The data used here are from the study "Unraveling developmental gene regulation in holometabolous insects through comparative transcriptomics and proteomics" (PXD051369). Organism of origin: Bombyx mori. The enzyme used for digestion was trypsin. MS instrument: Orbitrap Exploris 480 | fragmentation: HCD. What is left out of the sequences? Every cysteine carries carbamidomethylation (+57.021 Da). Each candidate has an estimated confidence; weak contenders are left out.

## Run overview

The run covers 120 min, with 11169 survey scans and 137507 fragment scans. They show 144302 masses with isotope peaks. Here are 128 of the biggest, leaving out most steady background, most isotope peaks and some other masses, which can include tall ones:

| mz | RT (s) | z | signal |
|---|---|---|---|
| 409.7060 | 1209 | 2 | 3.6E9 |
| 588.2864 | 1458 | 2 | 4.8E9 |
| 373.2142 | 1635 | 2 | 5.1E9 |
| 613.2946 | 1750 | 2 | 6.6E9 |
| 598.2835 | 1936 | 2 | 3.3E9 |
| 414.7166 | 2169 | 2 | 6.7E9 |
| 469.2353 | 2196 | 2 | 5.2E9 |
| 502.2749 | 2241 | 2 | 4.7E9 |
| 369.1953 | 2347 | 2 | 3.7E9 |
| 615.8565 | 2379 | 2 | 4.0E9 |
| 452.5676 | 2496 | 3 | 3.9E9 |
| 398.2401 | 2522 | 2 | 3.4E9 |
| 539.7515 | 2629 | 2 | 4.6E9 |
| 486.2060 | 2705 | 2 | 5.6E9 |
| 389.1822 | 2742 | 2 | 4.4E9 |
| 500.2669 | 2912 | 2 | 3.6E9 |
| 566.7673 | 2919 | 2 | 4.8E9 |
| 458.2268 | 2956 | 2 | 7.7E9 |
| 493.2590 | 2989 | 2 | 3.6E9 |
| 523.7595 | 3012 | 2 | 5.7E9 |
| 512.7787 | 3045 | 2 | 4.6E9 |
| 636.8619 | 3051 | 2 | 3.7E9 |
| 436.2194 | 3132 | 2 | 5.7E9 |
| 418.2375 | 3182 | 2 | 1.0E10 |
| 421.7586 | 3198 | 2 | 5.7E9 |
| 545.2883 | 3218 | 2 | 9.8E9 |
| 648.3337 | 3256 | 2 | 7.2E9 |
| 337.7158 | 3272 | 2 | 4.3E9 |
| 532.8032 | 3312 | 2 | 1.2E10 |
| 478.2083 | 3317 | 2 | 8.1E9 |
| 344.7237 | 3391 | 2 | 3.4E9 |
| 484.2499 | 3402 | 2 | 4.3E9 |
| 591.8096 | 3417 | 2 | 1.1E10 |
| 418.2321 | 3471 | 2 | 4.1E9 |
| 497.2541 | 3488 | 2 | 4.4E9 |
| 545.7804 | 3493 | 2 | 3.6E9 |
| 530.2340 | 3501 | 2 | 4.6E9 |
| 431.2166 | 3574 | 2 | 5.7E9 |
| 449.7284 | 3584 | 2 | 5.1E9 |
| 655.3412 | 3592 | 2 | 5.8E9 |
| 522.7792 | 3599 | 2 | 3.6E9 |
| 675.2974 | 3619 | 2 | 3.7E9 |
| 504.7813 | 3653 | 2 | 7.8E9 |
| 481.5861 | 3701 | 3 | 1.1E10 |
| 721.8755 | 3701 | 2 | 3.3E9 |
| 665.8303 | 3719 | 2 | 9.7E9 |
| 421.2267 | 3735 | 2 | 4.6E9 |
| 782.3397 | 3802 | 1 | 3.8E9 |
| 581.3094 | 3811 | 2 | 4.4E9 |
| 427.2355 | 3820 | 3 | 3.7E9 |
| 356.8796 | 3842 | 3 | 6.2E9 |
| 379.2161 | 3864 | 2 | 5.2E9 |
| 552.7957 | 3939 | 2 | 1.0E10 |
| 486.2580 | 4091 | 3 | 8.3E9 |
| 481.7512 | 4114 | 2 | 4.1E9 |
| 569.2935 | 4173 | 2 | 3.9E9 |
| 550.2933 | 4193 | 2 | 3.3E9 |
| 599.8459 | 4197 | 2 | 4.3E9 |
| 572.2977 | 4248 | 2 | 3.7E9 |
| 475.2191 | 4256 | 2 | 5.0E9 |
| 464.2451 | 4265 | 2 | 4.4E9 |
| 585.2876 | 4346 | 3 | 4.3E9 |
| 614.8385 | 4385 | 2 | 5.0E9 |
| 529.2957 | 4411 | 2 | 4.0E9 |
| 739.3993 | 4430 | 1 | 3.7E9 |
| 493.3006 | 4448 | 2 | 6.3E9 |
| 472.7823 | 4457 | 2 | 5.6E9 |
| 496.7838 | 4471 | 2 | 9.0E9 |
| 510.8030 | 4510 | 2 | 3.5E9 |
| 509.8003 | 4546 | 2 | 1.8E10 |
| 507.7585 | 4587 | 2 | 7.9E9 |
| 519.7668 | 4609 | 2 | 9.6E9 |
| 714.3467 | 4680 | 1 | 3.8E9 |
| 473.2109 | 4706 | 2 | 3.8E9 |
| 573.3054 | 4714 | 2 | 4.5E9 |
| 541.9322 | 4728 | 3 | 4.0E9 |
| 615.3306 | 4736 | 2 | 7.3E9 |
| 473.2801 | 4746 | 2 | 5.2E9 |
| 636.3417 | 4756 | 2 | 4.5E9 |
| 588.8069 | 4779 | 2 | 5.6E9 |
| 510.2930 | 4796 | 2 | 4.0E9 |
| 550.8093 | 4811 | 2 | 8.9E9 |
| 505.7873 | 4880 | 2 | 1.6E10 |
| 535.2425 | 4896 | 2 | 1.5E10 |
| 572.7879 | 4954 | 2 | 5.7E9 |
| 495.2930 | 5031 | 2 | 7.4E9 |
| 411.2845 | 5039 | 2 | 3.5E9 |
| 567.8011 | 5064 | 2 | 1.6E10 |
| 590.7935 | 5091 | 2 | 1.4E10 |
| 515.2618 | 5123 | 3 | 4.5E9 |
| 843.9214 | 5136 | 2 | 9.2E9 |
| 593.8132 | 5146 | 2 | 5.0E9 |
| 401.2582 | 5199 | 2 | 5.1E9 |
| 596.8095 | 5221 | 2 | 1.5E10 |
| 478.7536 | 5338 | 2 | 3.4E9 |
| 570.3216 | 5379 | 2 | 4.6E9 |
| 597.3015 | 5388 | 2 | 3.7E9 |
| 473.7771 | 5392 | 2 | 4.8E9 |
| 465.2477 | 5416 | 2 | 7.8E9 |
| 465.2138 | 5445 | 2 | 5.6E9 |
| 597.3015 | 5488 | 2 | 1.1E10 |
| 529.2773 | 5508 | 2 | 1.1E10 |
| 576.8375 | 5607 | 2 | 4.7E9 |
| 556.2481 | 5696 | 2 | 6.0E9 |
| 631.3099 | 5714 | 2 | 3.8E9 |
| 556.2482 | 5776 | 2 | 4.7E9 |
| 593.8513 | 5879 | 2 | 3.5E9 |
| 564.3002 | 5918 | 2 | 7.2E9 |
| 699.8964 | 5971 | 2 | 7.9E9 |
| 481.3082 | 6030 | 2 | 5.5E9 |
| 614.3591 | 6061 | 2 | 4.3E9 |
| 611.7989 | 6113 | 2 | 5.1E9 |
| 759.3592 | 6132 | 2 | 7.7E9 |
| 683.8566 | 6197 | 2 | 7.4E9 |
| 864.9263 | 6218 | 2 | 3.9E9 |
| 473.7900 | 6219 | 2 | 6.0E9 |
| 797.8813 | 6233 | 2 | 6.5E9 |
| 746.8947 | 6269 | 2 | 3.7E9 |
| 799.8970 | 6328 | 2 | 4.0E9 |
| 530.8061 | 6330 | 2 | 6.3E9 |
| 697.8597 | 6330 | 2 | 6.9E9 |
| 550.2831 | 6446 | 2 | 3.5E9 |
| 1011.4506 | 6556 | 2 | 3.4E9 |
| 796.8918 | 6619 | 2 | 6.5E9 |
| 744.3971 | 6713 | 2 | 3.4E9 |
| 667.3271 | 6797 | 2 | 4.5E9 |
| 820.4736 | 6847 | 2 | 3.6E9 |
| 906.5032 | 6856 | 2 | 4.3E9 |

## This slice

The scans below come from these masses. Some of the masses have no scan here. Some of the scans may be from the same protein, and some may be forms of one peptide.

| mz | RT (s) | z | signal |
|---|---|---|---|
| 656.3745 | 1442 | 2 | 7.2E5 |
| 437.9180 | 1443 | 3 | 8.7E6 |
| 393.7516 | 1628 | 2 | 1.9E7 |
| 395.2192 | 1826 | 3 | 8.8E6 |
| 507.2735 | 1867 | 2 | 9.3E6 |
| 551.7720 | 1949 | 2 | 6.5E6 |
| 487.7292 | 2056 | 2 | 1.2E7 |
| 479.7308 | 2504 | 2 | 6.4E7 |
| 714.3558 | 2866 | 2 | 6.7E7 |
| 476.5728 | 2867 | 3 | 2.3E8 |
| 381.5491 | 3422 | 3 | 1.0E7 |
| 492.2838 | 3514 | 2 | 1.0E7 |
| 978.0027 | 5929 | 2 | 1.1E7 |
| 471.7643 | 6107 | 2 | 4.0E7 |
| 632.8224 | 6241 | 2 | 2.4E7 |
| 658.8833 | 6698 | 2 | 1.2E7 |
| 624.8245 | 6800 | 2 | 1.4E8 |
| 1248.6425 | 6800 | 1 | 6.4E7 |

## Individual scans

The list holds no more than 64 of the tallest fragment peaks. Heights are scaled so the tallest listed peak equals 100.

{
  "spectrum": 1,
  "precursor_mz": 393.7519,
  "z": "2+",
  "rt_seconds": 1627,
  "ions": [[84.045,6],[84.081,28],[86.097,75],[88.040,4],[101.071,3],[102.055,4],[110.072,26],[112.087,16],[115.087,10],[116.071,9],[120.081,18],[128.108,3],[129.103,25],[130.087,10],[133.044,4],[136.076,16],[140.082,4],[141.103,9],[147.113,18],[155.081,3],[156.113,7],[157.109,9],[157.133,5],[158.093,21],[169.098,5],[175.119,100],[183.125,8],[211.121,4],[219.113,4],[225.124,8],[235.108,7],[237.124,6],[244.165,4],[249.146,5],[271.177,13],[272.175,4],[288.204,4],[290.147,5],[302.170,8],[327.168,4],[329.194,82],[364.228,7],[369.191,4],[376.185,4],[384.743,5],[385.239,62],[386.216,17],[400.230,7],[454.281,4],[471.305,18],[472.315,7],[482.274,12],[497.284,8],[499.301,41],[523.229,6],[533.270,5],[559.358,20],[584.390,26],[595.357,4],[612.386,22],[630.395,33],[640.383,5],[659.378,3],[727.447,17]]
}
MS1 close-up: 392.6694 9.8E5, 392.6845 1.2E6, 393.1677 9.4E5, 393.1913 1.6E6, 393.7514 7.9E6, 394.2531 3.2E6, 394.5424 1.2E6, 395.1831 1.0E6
Peptide: RASAILR (confidence 90%); or RALASLR (confidence 5%)
Fragment matches (first sequence): immonium L/I = 86.097, immonium R-NH3 = 112.087, y1-H2O = 157.109, y1-NH3 = 158.093, y1 = 175.119, b2-NH3 = 211.121, y2-NH3 = 271.177, y2 = 288.204, b4-NH3 = 369.191, prec-H2O++ = 384.743, prec-NH3++ = 385.239, b4 = 386.216, a5 = 471.305, b5-NH3 = 482.274, b5 = 499.301, y5 = 559.358, a6 = 584.390, b6-NH3 = 595.357, b6 = 612.386, y6 = 630.395

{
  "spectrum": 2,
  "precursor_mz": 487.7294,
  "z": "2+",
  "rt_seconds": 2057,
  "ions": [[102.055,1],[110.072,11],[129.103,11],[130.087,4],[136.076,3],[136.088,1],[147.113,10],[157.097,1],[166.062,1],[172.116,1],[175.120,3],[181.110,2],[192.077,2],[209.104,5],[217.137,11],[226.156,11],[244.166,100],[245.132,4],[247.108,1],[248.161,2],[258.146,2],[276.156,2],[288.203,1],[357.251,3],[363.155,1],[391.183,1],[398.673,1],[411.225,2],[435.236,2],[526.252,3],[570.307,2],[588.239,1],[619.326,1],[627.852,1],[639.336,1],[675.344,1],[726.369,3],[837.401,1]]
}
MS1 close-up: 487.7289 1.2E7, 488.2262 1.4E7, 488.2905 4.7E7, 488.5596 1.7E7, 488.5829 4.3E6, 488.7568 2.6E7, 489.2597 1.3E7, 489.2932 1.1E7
Peptide: M[+15.9949]TSIDYTK (confidence 90%)
Fragment matches: y1-H2O = 129.103, y1-NH3 = 130.087, immonium Y = 136.076, y1 = 147.113, y2 = 248.161, y3 = 411.225, y4 = 526.252, y5 = 639.336, y6 = 726.369

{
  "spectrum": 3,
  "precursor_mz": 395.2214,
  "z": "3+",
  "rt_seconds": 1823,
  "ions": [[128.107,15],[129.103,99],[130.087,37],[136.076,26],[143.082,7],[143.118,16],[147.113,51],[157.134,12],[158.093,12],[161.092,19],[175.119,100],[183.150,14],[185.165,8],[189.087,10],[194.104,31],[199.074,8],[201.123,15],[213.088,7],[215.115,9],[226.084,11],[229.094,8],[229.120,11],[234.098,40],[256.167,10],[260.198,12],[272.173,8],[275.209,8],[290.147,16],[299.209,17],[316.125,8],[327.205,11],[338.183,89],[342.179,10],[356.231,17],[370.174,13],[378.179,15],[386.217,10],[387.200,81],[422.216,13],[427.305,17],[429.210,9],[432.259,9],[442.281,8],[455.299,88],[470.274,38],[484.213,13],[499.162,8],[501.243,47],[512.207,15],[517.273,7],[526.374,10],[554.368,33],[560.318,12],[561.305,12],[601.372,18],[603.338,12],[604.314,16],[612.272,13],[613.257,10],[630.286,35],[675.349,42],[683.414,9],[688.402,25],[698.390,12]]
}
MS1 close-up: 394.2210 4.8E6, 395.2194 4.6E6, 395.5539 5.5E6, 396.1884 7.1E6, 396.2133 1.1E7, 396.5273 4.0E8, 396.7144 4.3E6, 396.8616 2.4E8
Peptide: KAVGVVENPDR (confidence 99%)
Fragment matches: y1-NH3 = 158.093, y1 = 175.119, y3++ = 194.104, internal VGV = 256.167, y2 = 290.147, b3 = 299.209, internal AVGV = 327.205, b4 = 356.231, y3-NH3 = 370.174, y3 = 387.200, a5 = 427.305, b5 = 455.299, y4-NH3 = 484.213, y4 = 501.243, a6 = 526.374, b6 = 554.368, y5-H2O = 612.272, y5-NH3 = 613.257, y5 = 630.286, b7 = 683.414

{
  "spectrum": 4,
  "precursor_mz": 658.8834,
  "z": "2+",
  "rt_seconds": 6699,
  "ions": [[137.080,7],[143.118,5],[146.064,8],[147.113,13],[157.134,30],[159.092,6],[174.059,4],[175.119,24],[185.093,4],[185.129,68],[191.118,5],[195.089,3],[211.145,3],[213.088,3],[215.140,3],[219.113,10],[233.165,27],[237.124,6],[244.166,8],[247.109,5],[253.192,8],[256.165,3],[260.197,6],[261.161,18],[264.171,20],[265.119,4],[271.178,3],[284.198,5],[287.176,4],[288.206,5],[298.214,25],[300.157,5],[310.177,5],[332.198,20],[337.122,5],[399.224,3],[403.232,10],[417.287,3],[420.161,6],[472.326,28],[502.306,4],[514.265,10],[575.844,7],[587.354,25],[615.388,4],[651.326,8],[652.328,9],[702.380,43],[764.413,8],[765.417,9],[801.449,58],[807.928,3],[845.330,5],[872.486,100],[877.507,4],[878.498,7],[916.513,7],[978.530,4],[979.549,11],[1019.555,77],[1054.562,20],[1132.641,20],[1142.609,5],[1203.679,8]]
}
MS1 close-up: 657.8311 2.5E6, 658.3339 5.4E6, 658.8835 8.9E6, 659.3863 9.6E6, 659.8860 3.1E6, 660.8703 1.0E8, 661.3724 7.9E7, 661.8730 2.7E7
Peptide: LALFAVDDALLR (confidence 99%)
Fragment matches: a2 = 157.134, y1 = 175.119, b2 = 185.129, internal FA-CO = 191.118, internal FA = 219.113, internal LF-CO = 233.165, internal LF = 261.161, y2-NH3 = 271.178, y2 = 288.206, b3 = 298.214, internal DAL = 300.157, internal ALF = 332.198, internal ALFA = 403.232, y4 = 472.326, y5 = 587.354, b6 = 615.388, y6 = 702.380, y7 = 801.449, y8 = 872.486, y9 = 1019.555, y10 = 1132.641, y11 = 1203.679

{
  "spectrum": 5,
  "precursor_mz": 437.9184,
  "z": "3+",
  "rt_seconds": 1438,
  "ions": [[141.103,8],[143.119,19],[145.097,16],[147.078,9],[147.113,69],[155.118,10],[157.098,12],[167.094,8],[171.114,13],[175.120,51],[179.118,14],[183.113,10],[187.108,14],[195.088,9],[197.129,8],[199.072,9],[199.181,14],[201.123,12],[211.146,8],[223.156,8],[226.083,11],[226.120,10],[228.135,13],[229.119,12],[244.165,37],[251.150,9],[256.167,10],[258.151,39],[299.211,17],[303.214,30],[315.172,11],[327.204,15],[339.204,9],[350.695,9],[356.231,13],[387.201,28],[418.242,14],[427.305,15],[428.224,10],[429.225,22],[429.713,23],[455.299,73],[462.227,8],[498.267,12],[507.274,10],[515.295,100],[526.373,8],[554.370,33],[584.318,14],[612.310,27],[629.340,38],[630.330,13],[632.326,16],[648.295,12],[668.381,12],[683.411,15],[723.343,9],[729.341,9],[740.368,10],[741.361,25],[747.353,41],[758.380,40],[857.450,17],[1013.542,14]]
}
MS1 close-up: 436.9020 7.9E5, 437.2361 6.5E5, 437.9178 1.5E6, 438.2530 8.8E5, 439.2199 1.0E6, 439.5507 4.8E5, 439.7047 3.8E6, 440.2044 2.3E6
Against scan 3, this peptide measures about 128.09 Da heavier. Shared peaks include that scan's b3, b4, b5, b6 and b7. Shifted by that mass, divided by the ion's charge: that scan's y1 to 303.214 (y2 here), y2 to 418.242 (y3 here), y3 to 515.295 (y4 here), y3++ to 258.151 (y4++ here), y4 to 629.340 (y5 here).
Peptide: KAVGVVENPDRK (confidence 99%)
Fragment matches: b3-H2O++ = 141.103, internal AV-CO = 143.119, y1 = 147.113, internal VG = 157.098, internal AV = 171.114, b2-NH3 = 183.113, internal VE-CO = 201.123, internal AVG = 228.135, internal VE = 229.119, internal VGV = 256.167, y4++ = 258.151, b3 = 299.211, y2 = 303.214, y5++ = 315.172, internal AVGV = 327.204, b4-NH3 = 339.204, b4 = 356.231, y3 = 418.242, a5 = 427.305, y7++ = 429.225, b5 = 455.299, y4-NH3 = 498.267, y9++ = 507.274, y4 = 515.295, a6 = 526.373, b6 = 554.370, y5-NH3 = 612.310, y5 = 629.340, b7 = 683.411, y6-H2O = 740.368, y6-NH3 = 741.361, y6 = 758.380, y7 = 857.450, y9 = 1013.542

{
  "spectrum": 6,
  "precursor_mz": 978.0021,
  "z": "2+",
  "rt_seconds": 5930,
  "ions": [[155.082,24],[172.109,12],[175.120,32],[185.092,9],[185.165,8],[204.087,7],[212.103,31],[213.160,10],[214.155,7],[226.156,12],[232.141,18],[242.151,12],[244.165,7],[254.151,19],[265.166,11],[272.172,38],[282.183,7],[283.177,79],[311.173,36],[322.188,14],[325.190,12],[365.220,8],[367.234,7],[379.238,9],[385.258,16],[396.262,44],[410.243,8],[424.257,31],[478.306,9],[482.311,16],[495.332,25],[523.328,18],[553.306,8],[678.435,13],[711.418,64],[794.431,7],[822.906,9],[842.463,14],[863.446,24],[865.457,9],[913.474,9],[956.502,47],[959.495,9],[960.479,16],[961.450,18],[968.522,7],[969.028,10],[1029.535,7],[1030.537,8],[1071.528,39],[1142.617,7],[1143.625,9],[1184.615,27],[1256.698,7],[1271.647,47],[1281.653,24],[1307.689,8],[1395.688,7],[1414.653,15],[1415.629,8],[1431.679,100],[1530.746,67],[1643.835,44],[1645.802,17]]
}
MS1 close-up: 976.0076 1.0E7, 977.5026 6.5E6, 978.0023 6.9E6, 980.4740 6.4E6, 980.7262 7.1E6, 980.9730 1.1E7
Peptide: LSVASTNPFDEDPVPPIR isolated at M+1 (confidence 85%); or another sequence or form (confidence 15%)
Fragment matches: y1 = 175.120, b3-H2O = 282.183, y3 = 385.258, y4 = 482.311, y6 = 678.435, y11 = 1281.653, y12 = 1395.688

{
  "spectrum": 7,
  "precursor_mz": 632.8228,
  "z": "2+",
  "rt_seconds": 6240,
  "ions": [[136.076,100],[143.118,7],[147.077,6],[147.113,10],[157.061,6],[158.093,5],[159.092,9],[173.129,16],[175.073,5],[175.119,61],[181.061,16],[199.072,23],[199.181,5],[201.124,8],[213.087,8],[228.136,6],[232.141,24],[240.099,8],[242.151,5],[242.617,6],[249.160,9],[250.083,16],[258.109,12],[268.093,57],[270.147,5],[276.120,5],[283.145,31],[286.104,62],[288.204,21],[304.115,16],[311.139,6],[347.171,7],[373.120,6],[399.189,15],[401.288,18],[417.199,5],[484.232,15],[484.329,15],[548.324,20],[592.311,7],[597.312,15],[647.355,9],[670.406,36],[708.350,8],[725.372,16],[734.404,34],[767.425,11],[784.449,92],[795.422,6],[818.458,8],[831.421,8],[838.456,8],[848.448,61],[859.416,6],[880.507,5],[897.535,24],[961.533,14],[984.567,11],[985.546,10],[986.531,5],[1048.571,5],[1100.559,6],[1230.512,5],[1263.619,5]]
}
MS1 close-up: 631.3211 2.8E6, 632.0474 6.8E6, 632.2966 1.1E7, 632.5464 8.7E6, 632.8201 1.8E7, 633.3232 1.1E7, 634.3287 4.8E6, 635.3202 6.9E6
Peptide: [+42.0106]-SSSLNWM[+15.9949]IIR (confidence 99%)
Fragment matches: y1-NH3 = 158.093, immonium W = 159.092, y1 = 175.119, b2-H2O = 199.072, a3 = 276.120, b3-H2O = 286.104, y2 = 288.204, b3 = 304.115, b4-H2O = 399.189, y3 = 401.288, b4 = 417.199, y4-CH4SO = 484.329, y4 = 548.324, y5-CH4SO = 670.406, y5 = 734.404, y6-CH4SO = 784.449, y6-NH3 = 831.421, y6 = 848.448, y7-CH4SO = 897.535, y7 = 961.533, y8-CH4SO = 984.567, y8 = 1048.571
Probable co-eluting peptide: FYLESHPDCLYDFLQIHDGR, charge 4, m/z 632.05; its peaks: y2 = 232.141, b2 = 311.139, y3 = 347.171, y5 = 597.312, y6 = 725.372, y7 = 838.456, y10 = 1263.619

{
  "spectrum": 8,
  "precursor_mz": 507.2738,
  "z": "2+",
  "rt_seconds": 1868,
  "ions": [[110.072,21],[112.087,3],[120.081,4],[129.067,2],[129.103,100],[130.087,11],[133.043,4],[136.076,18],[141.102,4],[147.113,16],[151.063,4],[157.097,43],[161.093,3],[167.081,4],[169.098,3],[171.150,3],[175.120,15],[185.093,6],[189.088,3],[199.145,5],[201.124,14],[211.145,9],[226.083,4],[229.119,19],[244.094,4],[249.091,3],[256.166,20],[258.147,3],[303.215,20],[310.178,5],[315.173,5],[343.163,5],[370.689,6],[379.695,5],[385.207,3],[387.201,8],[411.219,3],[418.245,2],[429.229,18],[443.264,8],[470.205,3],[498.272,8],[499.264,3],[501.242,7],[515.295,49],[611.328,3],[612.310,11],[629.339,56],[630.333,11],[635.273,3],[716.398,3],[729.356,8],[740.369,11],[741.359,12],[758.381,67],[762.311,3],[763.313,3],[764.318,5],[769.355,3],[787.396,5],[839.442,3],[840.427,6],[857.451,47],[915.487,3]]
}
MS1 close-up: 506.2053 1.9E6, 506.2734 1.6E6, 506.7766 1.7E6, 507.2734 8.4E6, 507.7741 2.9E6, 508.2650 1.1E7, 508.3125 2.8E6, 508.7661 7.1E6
Against scan 5, the neutral mass is about 298.20 Da lighter. Shared peaks include scan 5's y2, y3, y4, y5, y5++, y6, y7 and y7++. Shifted by that mass: scan 5's b5 to 157.097 (b2 here), b6 to 256.166 (b3 here), b7 to 385.207 (b4 here).
Peptide: GVVENPDRK (confidence 99%)
Fragment matches: immonium R-NH3 = 112.087, a2 = 129.103, y1-NH3 = 130.087, y1 = 147.113, b2 = 157.097, internal VV-CO = 171.150, internal VV = 199.145, internal VE-CO = 201.124, internal EN-H2O = 226.083, internal VE = 229.119, internal EN = 244.094, b3 = 256.166, y2 = 303.215, y5++ = 315.173, internal VEN = 343.163, y6-H2O++ = 370.689, y6++ = 379.695, b4 = 385.207, y3 = 418.245, y7++ = 429.229, prec-H2O++ = 498.272, y4 = 515.295, y5-H2O = 611.328, y5-NH3 = 612.310, y5 = 629.339, y6-H2O = 740.369, y6-NH3 = 741.359, y6 = 758.381, y7-H2O = 839.442, y7-NH3 = 840.427, y7 = 857.451

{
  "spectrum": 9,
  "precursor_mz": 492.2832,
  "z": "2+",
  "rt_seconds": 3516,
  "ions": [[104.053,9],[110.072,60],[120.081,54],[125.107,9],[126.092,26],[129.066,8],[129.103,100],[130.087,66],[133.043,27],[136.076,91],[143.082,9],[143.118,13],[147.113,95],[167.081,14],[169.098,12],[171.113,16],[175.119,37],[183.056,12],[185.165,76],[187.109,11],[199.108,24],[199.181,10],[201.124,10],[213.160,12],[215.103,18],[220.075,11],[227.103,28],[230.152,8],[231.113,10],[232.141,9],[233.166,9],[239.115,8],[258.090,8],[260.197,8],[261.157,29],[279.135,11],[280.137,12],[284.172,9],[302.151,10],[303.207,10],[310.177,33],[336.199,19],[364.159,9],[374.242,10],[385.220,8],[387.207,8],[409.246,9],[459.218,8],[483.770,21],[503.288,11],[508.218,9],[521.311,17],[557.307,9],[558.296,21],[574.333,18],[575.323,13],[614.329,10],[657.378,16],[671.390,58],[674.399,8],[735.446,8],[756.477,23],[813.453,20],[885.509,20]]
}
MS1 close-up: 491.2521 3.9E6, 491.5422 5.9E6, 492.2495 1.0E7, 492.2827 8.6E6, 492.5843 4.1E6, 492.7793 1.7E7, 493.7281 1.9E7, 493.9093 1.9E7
Peptide: [+42.0106]-KGFTVVYK (confidence 90%)
Fragment matches: immonium F = 120.081, y1-H2O = 129.103, y1-NH3 = 130.087, immonium Y = 136.076, a1 = 143.118, y1 = 147.113, b1 = 171.113, y2 = 310.177, y3 = 409.246, prec-NH3++ = 483.770, b5-H2O = 557.307, b5-NH3 = 558.296, b5 = 575.323, y7 = 813.453

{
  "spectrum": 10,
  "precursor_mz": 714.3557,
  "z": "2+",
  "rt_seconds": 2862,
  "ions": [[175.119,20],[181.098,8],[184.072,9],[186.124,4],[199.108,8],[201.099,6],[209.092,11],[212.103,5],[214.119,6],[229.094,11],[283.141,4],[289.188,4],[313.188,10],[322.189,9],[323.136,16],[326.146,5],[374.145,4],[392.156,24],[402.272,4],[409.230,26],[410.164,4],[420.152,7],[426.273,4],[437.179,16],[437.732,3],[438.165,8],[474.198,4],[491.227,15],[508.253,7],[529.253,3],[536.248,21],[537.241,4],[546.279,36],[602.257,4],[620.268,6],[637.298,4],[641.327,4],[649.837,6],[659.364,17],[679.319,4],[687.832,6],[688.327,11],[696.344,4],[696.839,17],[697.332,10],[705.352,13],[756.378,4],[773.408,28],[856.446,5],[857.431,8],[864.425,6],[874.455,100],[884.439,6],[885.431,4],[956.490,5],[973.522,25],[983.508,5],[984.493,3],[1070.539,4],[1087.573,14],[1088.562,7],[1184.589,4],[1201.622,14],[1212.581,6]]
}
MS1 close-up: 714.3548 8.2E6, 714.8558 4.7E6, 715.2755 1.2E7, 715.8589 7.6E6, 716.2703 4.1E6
Peptide: EPNNVTNLHSFR (confidence 99%)
Fragment matches: y1 = 175.119, internal NV-CO = 186.124, a2 = 199.108, internal NN-CO = 201.099, b2-H2O = 209.092, internal PN = 212.103, internal NV = 214.119, internal NN = 229.094, y2 = 322.189, b3-H2O = 323.136, internal PNN = 326.146, b4-H2O = 437.179, y7++ = 437.732, b4-NH3 = 438.165, y4-NH3 = 529.253, b5-H2O = 536.248, y4 = 546.279, b6-H2O = 637.298, y11-NH3++ = 641.327, y11++ = 649.837, y5 = 659.364, prec-H2O++ = 705.352, y6-NH3 = 756.378, y6 = 773.408, y7-H2O = 856.446, y7-NH3 = 857.431, b8-H2O = 864.425, y7 = 874.455, y8-NH3 = 956.490, y8 = 973.522, y9-NH3 = 1070.539, y9 = 1087.573, y10-NH3 = 1184.589, y10 = 1201.622

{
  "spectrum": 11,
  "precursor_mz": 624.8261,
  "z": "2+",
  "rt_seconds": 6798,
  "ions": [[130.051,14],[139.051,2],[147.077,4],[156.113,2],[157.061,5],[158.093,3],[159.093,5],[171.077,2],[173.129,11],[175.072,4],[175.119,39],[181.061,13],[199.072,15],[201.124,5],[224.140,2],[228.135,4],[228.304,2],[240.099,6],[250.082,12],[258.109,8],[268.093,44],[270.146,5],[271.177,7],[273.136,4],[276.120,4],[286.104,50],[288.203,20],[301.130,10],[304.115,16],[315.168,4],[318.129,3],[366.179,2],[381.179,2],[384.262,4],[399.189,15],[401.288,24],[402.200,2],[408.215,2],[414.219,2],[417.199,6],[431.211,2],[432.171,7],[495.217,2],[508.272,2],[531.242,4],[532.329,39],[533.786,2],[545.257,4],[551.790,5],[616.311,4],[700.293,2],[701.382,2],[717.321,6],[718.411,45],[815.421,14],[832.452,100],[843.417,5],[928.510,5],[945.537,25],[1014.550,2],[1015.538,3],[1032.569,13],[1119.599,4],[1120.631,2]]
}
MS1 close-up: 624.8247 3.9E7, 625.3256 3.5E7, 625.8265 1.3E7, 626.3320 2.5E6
Compared with scan 7, the neutral mass is about 15.99 Da lighter. Shared peaks include that scan's b3, b4, y1, y2 and y3. Shifted by that mass: scan 7's y4 to 532.329, y5 to 718.411, y6 to 832.452, y7 to 945.537, y8 to 1032.569.
Peptide: [+42.0106]-SSSLNWMIIR (confidence 99%)
Fragment matches: b1 = 130.051, internal SS-CO = 147.077, internal SS-H2O = 157.061, y1-NH3 = 158.093, immonium W = 159.093, internal SL-CO = 173.129, internal SS = 175.072, y1 = 175.119, b2-H2O = 199.072, internal SL = 201.124, internal LN = 228.135, y2-NH3 = 271.177, internal NW-CO = 273.136, a3 = 276.120, b3-H2O = 286.104, y2 = 288.203, internal NW = 301.130, b3 = 304.115, internal SLN = 315.168, internal WM = 318.129, y3-NH3 = 384.262, b4-H2O = 399.189, y3 = 401.288, internal SSLN = 402.200, y6-NH3++ = 408.215, b4 = 417.199, internal WMI = 431.211, internal NWM = 432.171, y8-NH3++ = 508.272, b5 = 531.242, y4 = 532.329, internal LNWM = 545.257, y9-NH3++ = 551.790, prec-NH3++ = 616.311, b6-NH3 = 700.293, y5-NH3 = 701.382, b6 = 717.321, y5 = 718.411, y6-NH3 = 815.421, y6 = 832.452, y7-NH3 = 928.510, y7 = 945.537, y8-H2O = 1014.550, y8-NH3 = 1015.538, y8 = 1032.569, y9 = 1119.599

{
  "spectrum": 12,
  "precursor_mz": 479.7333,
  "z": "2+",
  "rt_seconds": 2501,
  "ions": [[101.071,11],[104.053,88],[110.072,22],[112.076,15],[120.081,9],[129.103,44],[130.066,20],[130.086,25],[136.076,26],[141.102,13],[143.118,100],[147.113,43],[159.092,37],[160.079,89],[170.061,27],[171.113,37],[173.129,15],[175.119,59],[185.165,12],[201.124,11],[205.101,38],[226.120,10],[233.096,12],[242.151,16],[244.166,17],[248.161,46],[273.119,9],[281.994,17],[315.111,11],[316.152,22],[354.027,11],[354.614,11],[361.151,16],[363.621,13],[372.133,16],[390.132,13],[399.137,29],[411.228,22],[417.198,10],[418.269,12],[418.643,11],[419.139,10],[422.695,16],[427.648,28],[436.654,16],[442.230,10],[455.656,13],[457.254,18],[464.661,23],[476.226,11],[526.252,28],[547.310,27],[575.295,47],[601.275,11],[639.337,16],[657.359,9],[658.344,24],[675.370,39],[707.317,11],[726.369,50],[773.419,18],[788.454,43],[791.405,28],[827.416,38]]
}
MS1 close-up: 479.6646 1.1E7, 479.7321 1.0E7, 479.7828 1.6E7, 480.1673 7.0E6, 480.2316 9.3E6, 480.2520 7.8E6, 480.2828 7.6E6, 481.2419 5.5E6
Relative to scan 2, the neutral mass is about 15.99 Da lighter. Shared peaks include that scan's y1, y2, y3, y4, y5 and y6.
Peptide: MTSIDYTK (confidence 99%)
Fragment matches: immonium M = 104.053, y1-H2O = 129.103, y1-NH3 = 130.086, immonium Y = 136.076, y1 = 147.113, a2 = 205.101, b2 = 233.096, y2 = 248.161, internal SID = 316.152, y3 = 411.228, internal TSID = 417.198, y4 = 526.252, y5 = 639.337, y6 = 726.369, y7 = 827.416

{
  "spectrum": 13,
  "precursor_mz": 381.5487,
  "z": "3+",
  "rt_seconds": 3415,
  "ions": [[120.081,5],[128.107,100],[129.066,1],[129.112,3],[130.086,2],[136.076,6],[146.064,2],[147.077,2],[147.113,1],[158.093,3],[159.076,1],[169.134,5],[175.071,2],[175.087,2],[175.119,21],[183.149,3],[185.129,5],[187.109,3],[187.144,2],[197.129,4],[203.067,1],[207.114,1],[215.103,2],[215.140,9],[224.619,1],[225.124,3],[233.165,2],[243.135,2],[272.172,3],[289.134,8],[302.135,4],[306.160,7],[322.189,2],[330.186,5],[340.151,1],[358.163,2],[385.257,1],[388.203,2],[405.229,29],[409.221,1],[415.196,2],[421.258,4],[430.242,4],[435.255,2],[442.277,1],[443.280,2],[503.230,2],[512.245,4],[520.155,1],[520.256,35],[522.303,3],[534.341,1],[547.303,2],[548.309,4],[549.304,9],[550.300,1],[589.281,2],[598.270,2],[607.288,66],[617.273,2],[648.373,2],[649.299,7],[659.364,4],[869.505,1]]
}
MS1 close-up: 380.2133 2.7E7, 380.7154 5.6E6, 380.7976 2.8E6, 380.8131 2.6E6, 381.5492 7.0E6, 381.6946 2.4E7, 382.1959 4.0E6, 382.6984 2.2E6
Peptide: SSVPIHLYAR (confidence 85%); or another sequence or form (confidence 15%)
Fragment matches: immonium R = 129.112, immonium Y = 136.076, a2 = 147.077, y1-NH3 = 158.093, b2 = 175.071, y1 = 175.119, y5++ = 330.186, y3 = 409.221, y7++ = 435.255, y4 = 522.303, y5 = 659.364, y7 = 869.505

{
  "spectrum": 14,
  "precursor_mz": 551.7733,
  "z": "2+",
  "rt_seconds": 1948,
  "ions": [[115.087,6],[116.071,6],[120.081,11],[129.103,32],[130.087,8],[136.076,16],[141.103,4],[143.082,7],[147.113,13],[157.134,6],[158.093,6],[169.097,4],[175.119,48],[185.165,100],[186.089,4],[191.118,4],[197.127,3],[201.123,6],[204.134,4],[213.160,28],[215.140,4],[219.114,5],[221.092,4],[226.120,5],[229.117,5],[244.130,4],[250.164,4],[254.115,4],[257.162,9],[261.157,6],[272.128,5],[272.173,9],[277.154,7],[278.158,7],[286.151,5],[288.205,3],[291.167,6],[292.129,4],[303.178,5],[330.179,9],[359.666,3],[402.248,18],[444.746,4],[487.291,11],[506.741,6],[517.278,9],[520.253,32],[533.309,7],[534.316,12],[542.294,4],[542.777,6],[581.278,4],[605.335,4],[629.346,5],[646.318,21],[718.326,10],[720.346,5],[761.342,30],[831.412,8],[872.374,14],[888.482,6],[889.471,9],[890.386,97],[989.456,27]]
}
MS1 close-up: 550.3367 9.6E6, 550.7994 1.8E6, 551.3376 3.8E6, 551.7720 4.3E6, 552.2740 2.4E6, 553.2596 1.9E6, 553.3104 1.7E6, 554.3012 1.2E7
Peptide: IVEDEDVQR (confidence 99%)
Fragment matches: y1-NH3 = 158.093, y1 = 175.119, a2 = 185.165, internal VE-CO = 201.123, b2 = 213.160, internal VE = 229.117, y2-NH3 = 286.151, y2 = 303.178, y3 = 402.248, y4 = 517.278, y5 = 646.318, y6 = 761.342, y7-H2O = 872.374, y7 = 890.386, y8 = 989.456

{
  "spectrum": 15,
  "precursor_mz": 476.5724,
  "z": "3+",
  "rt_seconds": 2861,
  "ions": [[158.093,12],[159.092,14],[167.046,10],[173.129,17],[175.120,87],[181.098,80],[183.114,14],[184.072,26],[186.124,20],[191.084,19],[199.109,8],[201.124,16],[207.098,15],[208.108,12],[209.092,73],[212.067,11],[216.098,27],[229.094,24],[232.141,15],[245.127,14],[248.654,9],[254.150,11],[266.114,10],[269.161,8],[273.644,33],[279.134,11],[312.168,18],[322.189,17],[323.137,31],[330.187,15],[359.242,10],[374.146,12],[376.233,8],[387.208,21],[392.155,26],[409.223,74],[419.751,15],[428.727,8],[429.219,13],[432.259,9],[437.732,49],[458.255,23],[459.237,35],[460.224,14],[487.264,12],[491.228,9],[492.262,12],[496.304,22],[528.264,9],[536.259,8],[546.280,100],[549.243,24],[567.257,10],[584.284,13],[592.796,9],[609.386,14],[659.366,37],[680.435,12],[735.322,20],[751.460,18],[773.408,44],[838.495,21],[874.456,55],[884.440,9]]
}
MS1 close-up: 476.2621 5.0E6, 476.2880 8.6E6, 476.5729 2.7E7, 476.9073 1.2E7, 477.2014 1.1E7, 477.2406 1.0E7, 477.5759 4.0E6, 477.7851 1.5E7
Same neutral mass as scan 10, in a different charge state and at about the same time. Shared peaks include that scan's y1, y2, y4, y5, y6, y7 and y7++.
Peptide: EPNNVTNLHSFR (confidence 99%)
Fragment matches: y1-NH3 = 158.093, internal VT-CO = 173.129, y1 = 175.120, internal VT-H2O = 183.114, a2 = 199.109, internal VT = 201.124, b2-H2O = 209.092, internal TN = 216.098, internal NN = 229.094, y4++ = 273.644, y2 = 322.189, b3-H2O = 323.137, y5++ = 330.187, y6++ = 387.208, y3 = 409.223, y7-H2O++ = 428.727, y7-NH3++ = 429.219, y7++ = 437.732, y8++ = 487.264, y4 = 546.280, y10-NH3++ = 592.796, y5 = 659.366, y6 = 773.408, y7 = 874.456

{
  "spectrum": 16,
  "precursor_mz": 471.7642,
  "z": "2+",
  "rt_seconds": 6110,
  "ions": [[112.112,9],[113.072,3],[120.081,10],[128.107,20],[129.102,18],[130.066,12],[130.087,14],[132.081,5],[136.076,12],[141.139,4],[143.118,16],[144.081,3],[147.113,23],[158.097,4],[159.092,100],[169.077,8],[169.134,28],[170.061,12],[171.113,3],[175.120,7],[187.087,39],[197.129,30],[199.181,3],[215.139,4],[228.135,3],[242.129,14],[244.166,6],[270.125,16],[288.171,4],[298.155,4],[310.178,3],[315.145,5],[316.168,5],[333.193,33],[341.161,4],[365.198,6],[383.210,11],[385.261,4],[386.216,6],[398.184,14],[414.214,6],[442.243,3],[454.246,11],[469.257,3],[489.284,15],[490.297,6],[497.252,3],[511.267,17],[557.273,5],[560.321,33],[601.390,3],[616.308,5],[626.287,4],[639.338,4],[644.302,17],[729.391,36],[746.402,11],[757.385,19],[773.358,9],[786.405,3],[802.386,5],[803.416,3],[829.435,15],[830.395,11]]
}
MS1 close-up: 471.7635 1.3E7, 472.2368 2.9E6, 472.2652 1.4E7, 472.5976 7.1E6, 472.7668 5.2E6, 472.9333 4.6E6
Peptide: RPEARTGR (confidence 30%); or another sequence or form (confidence 70%)
Fragment matches: y1-NH3 = 158.097, y1 = 175.120, y3-NH3 = 316.168, y3 = 333.193, b3-H2O = 365.198, b3 = 383.210, b4 = 454.246, y4 = 489.284, y5 = 560.321

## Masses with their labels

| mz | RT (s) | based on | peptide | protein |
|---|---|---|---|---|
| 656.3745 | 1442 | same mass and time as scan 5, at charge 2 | KAVGVVENPDRK | RpL28 |
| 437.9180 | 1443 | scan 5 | KAVGVVENPDRK | RpL28 |
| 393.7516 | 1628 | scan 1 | RASAILR | RpL28 |
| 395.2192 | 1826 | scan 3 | KAVGVVENPDR | RpL28 |
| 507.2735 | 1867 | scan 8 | GVVENPDRK | RpL28 |
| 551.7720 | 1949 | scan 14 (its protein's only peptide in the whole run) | IVEDEDVQR | Uncharacterized protein (A0A8R1WJV7) (rests on one peptide) |
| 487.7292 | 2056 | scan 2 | M[+15.9949]TSIDYTK | DUF1907 domain-containing protein (A0A8R2QUA0) |
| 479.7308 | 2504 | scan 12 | MTSIDYTK | DUF1907 domain-containing protein (A0A8R2QUA0) |
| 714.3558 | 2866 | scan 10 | EPNNVTNLHSFR | RpL28 |
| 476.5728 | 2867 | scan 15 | EPNNVTNLHSFR | RpL28 |
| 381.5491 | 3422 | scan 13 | SSVPIHLYAR | CULT domain-containing protein (A0A8R2C4X4) |
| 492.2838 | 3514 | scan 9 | [+42.0106]-KGFTVVYK | RpL28 |
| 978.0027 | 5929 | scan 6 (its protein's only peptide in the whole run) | LSVASTNPFDEDPVPPIR isolated at M+1 | Uncharacterized protein (A0A8R1WJV7) (rests on one peptide) |
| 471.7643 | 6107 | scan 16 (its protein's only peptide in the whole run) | RPEARTGR (only a guess) | Uncharacterized protein (A0A8R2C740), if the peptide is right (rests on one peptide) |
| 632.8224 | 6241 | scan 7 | [+42.0106]-SSSLNWM[+15.9949]IIR | RpL28 |
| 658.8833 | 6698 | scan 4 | LALFAVDDALLR | CULT domain-containing protein (A0A8R2C4X4) |
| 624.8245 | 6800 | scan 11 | [+42.0106]-SSSLNWMIIR | RpL28 |
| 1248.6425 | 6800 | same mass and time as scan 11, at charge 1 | [+42.0106]-SSSLNWMIIR | RpL28 |

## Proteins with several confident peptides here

- Scans 1, 3, 5, 7, 8, 9, 10, 11 and 15: 7 peptides of Large ribosomal subunit protein eL28 (RpL28, Q5UAR0). These scans cover residues 2-11, 30-41, 49-67 and 115-121 of its 139 residues.
- Scans 4 and 13: 2 peptides of CULT domain-containing protein (A0A8R2C4X4). These scans cover residues 158-167 and 261-272 of its 402 residues.
- Scans 6 and 14: 2 peptides of Uncharacterized protein (A0A8R1WJV7). These scans cover residues 160-177 and 236-244 of its 473 residues.